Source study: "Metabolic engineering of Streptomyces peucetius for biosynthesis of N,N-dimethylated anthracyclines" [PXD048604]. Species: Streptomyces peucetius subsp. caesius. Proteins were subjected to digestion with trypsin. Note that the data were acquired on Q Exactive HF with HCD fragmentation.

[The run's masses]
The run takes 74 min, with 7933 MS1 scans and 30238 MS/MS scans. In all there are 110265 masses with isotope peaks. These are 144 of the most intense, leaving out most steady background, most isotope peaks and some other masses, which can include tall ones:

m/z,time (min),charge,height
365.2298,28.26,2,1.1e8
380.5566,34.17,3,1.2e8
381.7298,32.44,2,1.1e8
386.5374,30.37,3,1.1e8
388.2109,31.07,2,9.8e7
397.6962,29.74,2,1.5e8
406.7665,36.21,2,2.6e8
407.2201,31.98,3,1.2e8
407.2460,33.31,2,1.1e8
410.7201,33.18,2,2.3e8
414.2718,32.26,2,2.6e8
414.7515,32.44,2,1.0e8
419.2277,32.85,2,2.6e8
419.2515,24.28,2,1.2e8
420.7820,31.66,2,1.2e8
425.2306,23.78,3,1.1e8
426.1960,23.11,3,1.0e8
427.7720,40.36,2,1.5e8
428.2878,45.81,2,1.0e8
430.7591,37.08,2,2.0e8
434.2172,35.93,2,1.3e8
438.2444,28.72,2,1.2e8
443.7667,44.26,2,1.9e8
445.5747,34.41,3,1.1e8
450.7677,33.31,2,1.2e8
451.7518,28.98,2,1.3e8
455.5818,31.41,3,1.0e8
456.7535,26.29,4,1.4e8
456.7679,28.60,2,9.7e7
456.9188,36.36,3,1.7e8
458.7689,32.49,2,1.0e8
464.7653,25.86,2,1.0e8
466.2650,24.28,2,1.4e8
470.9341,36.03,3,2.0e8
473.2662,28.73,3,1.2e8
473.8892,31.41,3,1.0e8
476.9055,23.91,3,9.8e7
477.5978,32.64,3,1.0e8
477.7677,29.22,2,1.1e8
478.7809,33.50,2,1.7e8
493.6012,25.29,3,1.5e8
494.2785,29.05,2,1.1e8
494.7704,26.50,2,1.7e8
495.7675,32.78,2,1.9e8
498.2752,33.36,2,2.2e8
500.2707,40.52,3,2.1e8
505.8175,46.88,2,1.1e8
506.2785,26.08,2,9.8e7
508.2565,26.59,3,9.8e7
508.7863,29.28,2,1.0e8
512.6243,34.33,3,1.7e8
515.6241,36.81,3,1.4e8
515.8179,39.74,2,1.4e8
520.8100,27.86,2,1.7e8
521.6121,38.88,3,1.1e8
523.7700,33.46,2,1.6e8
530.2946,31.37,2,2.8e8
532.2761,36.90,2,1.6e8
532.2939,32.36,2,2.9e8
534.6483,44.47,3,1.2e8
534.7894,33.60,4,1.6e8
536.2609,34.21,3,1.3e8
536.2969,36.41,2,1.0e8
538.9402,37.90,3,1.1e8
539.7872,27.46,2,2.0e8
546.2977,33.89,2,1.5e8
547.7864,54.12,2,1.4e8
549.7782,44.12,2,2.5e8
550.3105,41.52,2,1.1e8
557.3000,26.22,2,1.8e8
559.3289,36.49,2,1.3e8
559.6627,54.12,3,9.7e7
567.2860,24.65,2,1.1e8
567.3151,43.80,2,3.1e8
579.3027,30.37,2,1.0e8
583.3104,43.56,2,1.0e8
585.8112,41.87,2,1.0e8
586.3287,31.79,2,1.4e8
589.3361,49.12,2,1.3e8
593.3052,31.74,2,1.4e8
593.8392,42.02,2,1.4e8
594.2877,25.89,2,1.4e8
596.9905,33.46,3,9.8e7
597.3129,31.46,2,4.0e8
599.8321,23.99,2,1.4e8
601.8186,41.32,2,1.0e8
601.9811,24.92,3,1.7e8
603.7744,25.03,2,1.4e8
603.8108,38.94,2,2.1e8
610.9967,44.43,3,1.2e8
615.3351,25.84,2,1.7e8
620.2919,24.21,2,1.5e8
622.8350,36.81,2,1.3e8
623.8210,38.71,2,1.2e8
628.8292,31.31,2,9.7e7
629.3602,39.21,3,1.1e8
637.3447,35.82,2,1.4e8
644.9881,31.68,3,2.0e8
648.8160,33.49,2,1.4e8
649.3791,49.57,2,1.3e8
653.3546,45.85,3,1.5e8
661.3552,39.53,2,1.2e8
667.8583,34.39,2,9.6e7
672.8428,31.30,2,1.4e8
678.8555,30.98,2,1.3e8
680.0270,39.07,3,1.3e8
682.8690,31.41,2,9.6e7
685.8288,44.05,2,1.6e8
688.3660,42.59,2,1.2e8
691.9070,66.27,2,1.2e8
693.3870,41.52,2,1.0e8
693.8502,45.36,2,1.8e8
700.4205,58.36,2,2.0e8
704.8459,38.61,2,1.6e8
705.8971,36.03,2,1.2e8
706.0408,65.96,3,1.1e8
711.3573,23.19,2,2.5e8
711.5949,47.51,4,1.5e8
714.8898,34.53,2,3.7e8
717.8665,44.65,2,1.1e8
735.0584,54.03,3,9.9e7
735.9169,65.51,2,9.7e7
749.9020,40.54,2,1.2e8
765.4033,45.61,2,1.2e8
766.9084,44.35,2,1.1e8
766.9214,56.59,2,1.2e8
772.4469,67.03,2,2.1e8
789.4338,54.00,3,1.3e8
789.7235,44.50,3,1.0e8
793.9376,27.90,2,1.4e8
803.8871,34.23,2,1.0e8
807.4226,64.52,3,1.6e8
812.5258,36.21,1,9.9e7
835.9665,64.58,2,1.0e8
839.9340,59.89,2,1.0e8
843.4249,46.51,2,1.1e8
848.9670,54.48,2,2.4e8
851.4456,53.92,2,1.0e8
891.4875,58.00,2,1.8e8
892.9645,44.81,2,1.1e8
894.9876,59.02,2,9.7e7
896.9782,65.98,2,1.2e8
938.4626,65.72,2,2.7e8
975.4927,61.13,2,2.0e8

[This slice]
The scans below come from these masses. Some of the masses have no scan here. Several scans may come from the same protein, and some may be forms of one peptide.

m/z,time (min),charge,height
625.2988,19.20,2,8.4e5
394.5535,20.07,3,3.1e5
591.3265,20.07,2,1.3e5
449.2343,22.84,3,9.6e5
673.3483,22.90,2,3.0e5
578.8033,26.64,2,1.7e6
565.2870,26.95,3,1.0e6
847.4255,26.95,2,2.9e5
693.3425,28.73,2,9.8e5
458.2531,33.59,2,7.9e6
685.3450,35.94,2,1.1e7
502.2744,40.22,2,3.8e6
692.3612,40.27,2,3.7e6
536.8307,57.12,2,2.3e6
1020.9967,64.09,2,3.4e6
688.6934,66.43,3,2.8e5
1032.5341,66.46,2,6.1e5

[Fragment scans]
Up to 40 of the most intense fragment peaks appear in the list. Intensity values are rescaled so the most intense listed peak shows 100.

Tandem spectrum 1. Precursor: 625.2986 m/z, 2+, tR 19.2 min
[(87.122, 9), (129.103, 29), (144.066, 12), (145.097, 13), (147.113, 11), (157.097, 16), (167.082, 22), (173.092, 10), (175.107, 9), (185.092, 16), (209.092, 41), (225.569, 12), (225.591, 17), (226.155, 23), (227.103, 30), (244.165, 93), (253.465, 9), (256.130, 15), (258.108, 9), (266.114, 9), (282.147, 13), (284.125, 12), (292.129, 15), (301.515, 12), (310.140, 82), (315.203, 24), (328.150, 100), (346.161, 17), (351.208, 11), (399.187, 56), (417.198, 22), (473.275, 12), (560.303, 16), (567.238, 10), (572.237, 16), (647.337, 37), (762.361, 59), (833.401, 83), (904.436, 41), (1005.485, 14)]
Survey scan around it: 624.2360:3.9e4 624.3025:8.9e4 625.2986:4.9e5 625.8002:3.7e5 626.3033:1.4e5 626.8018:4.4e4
Rank 1: [Acetyl]-TTTAADSSGTAPK
Confidence: high, 99%
Fragment ions:
y(1)+: 147.113
y(2)+: 244.165
y(3)+: 315.203
y(5)+: 473.275
y(6)+: 560.303
y(7)+: 647.337
y(8)+: 762.361
y(9)+: 833.401
y(10)+: 904.436
y(11)+: 1005.485
b(1)+: 144.066
b(3)+: 346.161
b(4)+: 417.198
y(1)-H2O+: 129.103
y(2)-H2O+: 226.155
b(2)-H2O+: 227.103
b(3)-H2O+: 328.150
b(4)-H2O+: 399.187
int(TA-CO): 145.097
int(TA): 173.092
int(AAD): 258.108

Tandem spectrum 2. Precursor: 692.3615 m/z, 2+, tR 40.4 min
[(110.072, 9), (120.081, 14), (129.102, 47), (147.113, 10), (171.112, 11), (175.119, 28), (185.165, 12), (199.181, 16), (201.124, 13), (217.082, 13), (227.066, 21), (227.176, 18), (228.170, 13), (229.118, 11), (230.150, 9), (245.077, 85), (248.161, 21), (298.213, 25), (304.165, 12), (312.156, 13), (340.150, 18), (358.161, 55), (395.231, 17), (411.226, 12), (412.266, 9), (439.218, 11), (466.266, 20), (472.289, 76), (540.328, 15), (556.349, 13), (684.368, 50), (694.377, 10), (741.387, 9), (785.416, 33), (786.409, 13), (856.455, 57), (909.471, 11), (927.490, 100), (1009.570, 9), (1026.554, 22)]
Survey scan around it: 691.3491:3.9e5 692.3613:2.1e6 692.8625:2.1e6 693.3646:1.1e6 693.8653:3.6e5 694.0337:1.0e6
Rank 1: EDLVAATPDSPLR
Confidence: high, 99%
From: NAD-dependent malic enzyme (OGH68_13455, A0ABY6I8T8)
Fragment ions:
y(1)+: 175.119
y(4)+: 472.289
y(6)+: 684.368
y(7)+: 785.416
y(8)+: 856.455
y(9)+: 927.490
y(10)+: 1026.554
b(2)+: 245.077
b(3)+: 358.161
b(2)-H2O+: 227.066
b(3)-H2O+: 340.150
b(4)-H2O+: 439.218
a(2)+: 217.082
int(VA): 171.112
int(DL-CO): 201.124
int(DL): 229.118

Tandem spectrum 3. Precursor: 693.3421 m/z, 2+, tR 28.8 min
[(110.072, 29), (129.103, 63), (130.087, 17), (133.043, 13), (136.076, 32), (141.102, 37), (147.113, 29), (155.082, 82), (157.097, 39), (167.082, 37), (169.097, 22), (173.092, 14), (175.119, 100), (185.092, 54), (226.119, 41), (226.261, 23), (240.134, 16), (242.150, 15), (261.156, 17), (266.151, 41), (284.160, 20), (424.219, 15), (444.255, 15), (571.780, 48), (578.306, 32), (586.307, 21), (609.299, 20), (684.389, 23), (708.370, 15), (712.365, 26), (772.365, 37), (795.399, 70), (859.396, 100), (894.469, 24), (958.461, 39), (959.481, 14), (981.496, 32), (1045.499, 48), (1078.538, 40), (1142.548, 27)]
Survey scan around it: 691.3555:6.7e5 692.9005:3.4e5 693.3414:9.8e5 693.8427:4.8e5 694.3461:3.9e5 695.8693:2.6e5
Rank 1: ATAPSVSYSM[Oxidation]TVR
Confidence: high, 99%
From: NAD-dependent malic enzyme (OGH68_13455, A0ABY6I8T8)
Fragment ions:
y(1)+: 175.119
y(5)+: 609.299
y(6)+: 772.365
y(7)+: 859.396
y(8)+: 958.461
y(9)+: 1045.499
y(10)+: 1142.548
y(10)++: 571.780
b(2)+: 173.092
y(6)-CH4SO+: 708.370
y(7)-CH4SO+: 795.399
y(8)-CH4SO+: 894.469
y(9)-CH4SO+: 981.496
b(2)-H2O+: 155.082
b(3)-H2O+: 226.119
int(AP-CO): 141.102
int(PS-CO): 157.097
int(PS-H2O): 167.082
int(AP): 169.097
int(PS): 185.092
int(PSV-H2O): 266.151
int(PSV): 284.160
Imm-Y: 136.076

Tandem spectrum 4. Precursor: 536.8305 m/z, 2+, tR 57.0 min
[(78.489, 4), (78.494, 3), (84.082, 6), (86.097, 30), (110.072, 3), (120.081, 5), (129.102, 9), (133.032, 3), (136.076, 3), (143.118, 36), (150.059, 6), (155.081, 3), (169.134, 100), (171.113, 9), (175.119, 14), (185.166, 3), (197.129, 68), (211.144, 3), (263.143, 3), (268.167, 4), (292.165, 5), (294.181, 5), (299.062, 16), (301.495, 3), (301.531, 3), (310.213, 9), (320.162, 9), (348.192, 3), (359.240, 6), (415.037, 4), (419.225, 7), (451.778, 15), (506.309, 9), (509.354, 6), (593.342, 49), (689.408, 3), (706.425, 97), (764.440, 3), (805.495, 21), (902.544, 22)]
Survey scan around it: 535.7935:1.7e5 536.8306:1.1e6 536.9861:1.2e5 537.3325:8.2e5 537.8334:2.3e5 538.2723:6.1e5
Rank 1: none found

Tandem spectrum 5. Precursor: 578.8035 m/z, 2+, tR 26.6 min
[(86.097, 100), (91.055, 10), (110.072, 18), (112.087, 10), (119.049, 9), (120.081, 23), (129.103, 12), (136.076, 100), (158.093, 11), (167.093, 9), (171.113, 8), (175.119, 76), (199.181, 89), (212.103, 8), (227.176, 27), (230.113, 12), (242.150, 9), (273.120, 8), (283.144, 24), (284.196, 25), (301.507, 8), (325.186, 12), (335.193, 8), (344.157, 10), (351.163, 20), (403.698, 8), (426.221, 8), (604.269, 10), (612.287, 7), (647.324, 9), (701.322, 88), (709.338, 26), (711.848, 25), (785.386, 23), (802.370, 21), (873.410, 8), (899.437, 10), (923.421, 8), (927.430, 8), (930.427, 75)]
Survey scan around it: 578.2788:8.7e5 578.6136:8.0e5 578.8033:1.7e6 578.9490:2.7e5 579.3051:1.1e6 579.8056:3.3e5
Rank 1: LLGATPGEQDR
Confidence: high, 99%
Fragment ions:
y(1)+: 175.119
y(5)+: 604.269
y(6)+: 701.322
y(6)++: 351.163
y(7)+: 802.370
y(8)+: 873.410
y(9)+: 930.427
b(2)+: 227.176
b(3)+: 284.196
y(1)-NH3+: 158.093
y(2)-NH3+: 273.120
a(2)+: 199.181
int(LG): 171.113
int(GAT-H2O): 212.103
int(GAT): 230.113
int(LGA): 242.150
Imm-L/I: 86.097
Imm-R-NH3: 112.087

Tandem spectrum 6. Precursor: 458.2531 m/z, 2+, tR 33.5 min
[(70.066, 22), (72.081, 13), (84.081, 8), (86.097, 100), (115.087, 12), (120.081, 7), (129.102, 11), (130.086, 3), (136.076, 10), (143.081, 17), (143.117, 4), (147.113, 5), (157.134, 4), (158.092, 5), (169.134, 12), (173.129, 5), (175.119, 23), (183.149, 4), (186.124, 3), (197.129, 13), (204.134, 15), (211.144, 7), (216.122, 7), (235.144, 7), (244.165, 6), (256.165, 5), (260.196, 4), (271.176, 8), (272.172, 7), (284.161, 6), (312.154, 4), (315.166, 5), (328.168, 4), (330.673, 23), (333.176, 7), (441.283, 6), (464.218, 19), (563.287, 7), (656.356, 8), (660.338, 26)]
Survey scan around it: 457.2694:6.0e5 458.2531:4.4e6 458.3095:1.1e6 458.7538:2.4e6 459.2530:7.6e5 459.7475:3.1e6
Rank 1: AALPVMEGK
Confidence: high, 99%
From: NAD-dependent malic enzyme (OGH68_13455, A0ABY6I8T8)
Fragment ions:
y(1)+: 147.113
y(2)+: 204.134
y(3)+: 333.176
y(4)+: 464.218
y(5)+: 563.287
y(6)+: 660.338
y(6)++: 330.673
b(2)+: 143.081
b(3)+: 256.165
y(1)-H2O+: 129.102
y(1)-NH3+: 130.086
y(2)-H2O+: 186.124
y(3)-H2O+: 315.166
a(2)+: 115.087
int(PV-CO): 169.134
int(LP-CO): 183.149
int(PV): 197.129
int(LP): 211.144
int(PVM): 328.168
Imm-P: 70.066
Imm-V: 72.081
Imm-K-NH3: 84.081
Imm-L/I: 86.097

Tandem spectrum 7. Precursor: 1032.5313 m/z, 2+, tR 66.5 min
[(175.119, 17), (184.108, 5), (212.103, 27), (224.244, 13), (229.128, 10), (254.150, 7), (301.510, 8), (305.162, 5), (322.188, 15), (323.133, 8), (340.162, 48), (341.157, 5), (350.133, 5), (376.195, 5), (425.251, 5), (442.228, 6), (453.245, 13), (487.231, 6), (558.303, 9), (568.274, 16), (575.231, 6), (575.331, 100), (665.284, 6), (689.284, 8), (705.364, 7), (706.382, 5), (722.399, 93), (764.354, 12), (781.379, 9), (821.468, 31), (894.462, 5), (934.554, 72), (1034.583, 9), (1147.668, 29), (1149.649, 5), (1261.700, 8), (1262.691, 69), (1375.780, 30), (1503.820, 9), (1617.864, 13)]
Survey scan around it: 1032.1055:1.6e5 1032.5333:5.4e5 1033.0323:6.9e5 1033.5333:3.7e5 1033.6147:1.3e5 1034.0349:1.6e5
Rank 1: SDFPNQIN[Deamidated]NVLVFPGVFR
Confidence: high, 98%
From: NAD-dependent malic enzyme (OGH68_13455, A0ABY6I8T8)
Fragment ions:
y(1)+: 175.119
y(2)+: 322.188
y(5)+: 575.331
y(6)+: 722.399
y(7)+: 821.468
y(8)+: 934.554
y(10)+: 1147.668
y(11)+: 1262.691
y(12)+: 1375.780
y(13)+: 1503.820
y(14)+: 1617.864
b(3)+: 350.133
b(6)+: 689.284
y(2)-NH3+: 305.162
y(5)-NH3+: 558.303
y(6)-NH3+: 705.364
int(PN-CO): 184.108
int(PN): 212.103
int(PGV): 254.150
int(PNQ): 340.162
int(IN[Deamidated]NV): 442.228
int(PNQI): 453.245
int(FPNQ): 487.231
int(PNQIN[Deamidated]): 568.274

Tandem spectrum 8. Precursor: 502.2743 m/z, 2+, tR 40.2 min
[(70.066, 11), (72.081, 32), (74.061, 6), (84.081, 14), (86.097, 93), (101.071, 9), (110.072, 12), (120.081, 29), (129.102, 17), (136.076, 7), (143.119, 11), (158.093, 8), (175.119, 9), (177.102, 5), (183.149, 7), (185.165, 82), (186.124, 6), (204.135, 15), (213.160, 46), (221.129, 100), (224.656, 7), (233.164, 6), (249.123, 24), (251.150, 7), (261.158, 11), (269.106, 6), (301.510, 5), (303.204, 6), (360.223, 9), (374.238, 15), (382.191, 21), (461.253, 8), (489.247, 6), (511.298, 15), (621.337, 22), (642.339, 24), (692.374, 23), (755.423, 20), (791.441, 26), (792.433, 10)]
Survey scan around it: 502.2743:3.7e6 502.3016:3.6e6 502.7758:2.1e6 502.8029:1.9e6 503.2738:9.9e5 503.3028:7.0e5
Rank 1: TFLMHLGGK
Confidence: high, 99%
From: NAD-dependent malic enzyme (OGH68_13455, A0ABY6I8T8)
Fragment ions:
y(2)+: 204.135
y(3)+: 261.158
y(4)+: 374.238
y(5)+: 511.298
y(6)+: 642.339
y(7)+: 755.423
b(2)+: 249.123
y(1)-H2O+: 129.102
y(2)-H2O+: 186.124
a(1)+: 74.061
a(2)+: 221.129
int(HL): 251.150
int(MH): 269.106
int(LMH): 382.191
Imm-K-NH3: 84.081
Imm-L/I: 86.097
Imm-H: 110.072
Imm-F: 120.081
Probable co-eluting peptide: IVVAGGFGVGK (2+), giving b(2)+ 213.160, y(3)+ 303.204, y(4)+ 360.223, y(7)+ 621.337, y(8)+ 692.374, y(9)+ 791.441

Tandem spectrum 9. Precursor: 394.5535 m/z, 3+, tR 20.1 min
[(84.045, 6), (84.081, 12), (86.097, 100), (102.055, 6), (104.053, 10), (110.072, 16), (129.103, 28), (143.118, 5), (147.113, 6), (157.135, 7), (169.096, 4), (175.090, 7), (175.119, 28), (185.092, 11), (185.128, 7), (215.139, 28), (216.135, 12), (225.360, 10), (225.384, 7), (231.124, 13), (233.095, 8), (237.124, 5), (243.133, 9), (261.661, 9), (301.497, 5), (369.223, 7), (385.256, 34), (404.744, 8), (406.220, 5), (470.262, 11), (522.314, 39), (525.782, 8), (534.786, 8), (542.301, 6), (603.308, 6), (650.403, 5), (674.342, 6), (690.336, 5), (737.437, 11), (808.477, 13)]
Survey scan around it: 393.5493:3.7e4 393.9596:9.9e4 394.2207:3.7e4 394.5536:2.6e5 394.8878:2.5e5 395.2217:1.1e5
Rank 1: IEMASKHPIR
Confidence: high, 99%
From: NAD-dependent malic enzyme (OGH68_13455, A0ABY6I8T8)
Fragment ions:
y(1)+: 175.119
y(3)+: 385.256
y(4)+: 522.314
y(4)++: 261.661
y(5)+: 650.403
y(6)+: 737.437
y(6)++: 369.223
y(7)+: 808.477
y(7)++: 404.744
y(8)++: 470.262
y(9)++: 534.786
b(2)+: 243.133
y(9)-H2O++: 525.782
a(2)+: 215.139
int(SK): 216.135
Imm-E-H2O: 84.045
Imm-K-NH3: 84.081
Imm-L/I: 86.097
Imm-E: 102.055
Imm-M: 104.053
Imm-H: 110.072

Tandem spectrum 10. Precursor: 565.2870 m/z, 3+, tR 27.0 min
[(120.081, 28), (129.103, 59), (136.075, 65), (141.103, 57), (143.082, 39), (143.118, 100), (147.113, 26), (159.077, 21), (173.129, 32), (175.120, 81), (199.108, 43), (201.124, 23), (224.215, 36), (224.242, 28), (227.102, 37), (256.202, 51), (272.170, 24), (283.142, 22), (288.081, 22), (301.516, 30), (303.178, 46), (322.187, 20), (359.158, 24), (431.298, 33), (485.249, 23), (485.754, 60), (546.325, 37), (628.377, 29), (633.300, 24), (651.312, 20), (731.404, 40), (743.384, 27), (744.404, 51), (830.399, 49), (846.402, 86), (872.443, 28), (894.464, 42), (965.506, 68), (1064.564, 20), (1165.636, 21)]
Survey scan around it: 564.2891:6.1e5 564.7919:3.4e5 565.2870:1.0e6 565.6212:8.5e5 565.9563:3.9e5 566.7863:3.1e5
Rank 1: AADDGVTVAYGQN[Deamidated]GKVK
Confidence: high, 98%
Fragment ions:
y(1)+: 147.113
y(4)+: 431.298
y(5)+: 546.325
y(7)+: 731.404
y(8)+: 894.464
y(9)+: 965.506
y(10)+: 1064.564
y(11)+: 1165.636
b(2)+: 143.082
y(1)-H2O+: 129.103
int(DDG): 288.081
Imm-Y: 136.075

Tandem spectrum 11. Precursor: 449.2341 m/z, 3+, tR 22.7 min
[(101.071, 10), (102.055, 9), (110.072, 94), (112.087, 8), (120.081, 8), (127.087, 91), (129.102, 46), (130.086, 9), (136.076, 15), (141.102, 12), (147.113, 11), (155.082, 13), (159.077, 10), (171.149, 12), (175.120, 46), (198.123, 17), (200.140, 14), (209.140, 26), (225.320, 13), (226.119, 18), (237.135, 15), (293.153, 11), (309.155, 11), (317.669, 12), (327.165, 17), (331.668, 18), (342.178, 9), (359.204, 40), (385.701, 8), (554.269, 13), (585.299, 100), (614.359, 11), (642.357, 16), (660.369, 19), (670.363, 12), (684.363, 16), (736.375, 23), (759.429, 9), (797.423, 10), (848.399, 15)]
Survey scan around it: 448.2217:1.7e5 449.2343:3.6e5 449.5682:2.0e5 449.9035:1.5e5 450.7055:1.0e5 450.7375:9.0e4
Rank 1: [Carbamidomethyl]-PATPTHVPEPSR
Confidence: fairly high, 85%
Fragment ions:
y(1)+: 175.120
y(3)+: 359.204
y(5)+: 585.299
y(5)++: 293.153
y(6)+: 684.363
b(1)+: 155.082
b(2)+: 226.119
b(3)+: 327.165
b(6)++: 331.668
y(3)-NH3+: 342.178
b(3)-H2O+: 309.155
a(1)+: 127.087
a(2)+: 198.123
int(HV-CO): 209.140
int(HV): 237.135
Imm-E: 102.055
Imm-H: 110.072
Imm-R-NH3: 112.087

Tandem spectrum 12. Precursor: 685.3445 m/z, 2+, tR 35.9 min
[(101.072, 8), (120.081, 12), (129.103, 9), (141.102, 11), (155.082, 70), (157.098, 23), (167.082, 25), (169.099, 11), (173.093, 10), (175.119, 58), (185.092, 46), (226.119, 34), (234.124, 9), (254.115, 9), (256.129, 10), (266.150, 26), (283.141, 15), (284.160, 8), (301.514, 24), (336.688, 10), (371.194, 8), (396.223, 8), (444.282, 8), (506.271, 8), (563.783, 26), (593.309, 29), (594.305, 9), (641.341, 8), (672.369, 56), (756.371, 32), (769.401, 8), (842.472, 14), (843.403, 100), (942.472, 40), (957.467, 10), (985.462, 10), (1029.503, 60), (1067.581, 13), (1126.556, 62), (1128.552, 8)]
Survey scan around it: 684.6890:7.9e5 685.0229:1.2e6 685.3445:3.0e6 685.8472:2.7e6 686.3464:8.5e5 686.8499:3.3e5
Relative to scan 3, this peptide measures about 16.00 Da lighter. Recurring here: that scan's b(2)+ and y(1)+. Moved by the same mass: scan 3's y(5)+ to 593.309, y(6)+ to 756.371, y(7)+ to 843.403, y(8)+ to 942.472, y(9)+ to 1029.503.
Rank 1: ATAPSVSYSMTVR
Confidence: high, 99%
From: NAD-dependent malic enzyme (OGH68_13455, A0ABY6I8T8)
Fragment ions:
y(1)+: 175.119
y(4)+: 506.271
y(5)+: 593.309
y(6)+: 756.371
y(7)+: 843.403
y(8)+: 942.472
y(9)+: 1029.503
y(10)+: 1126.556
y(10)++: 563.783
b(2)+: 173.093
b(2)-H2O+: 155.082
b(3)-H2O+: 226.119
int(AP-CO): 141.102
int(PS-CO): 157.098
int(PS-H2O): 167.082
int(AP): 169.099
int(PS): 185.092
int(APS): 256.129
int(PSV-H2O): 266.150
int(PSV): 284.160
int(PSVS): 371.194

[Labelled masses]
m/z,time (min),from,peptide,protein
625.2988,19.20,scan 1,[Acetyl]-TTTAADSSGTAPK,-
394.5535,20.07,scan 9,IEMASKHPIR,NAD-dependent malic enzyme (A0ABY6I8T8)
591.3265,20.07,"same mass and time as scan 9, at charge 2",IEMASKHPIR,NAD-dependent malic enzyme (A0ABY6I8T8)
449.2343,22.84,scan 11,[Carbamidomethyl]-PATPTHVPEPSR,-
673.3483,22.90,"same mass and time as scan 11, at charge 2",[Carbamidomethyl]-PATPTHVPEPSR,-
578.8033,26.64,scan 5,LLGATPGEQDR,-
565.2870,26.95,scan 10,AADDGVTVAYGQN[Deamidated]GKVK,-
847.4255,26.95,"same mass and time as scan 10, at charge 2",AADDGVTVAYGQN[Deamidated]GKVK,-
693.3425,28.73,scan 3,ATAPSVSYSM[Oxidation]TVR,NAD-dependent malic enzyme (A0ABY6I8T8)
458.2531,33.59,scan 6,AALPVMEGK,NAD-dependent malic enzyme (A0ABY6I8T8)
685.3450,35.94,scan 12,ATAPSVSYSMTVR,NAD-dependent malic enzyme (A0ABY6I8T8)
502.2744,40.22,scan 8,TFLMHLGGK,NAD-dependent malic enzyme (A0ABY6I8T8)
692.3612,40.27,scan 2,EDLVAATPDSPLR,NAD-dependent malic enzyme (A0ABY6I8T8)
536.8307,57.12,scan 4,not assigned,-
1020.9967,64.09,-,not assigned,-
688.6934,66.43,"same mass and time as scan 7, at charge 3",SDFPNQIN[Deamidated]NVLVFPGVFR,NAD-dependent malic enzyme (A0ABY6I8T8)
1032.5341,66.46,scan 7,SDFPNQIN[Deamidated]NVLVFPGVFR,NAD-dependent malic enzyme (A0ABY6I8T8)

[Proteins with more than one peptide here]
- Scans 2, 3, 6, 7, 8, 9 and 12: 6 peptides of NAD-dependent malic enzyme (OGH68_13455, A0ABY6I8T8). These scans cover residues 2-14, 87-105, 161-169, 303-315 and 390-407 of its 477 residues.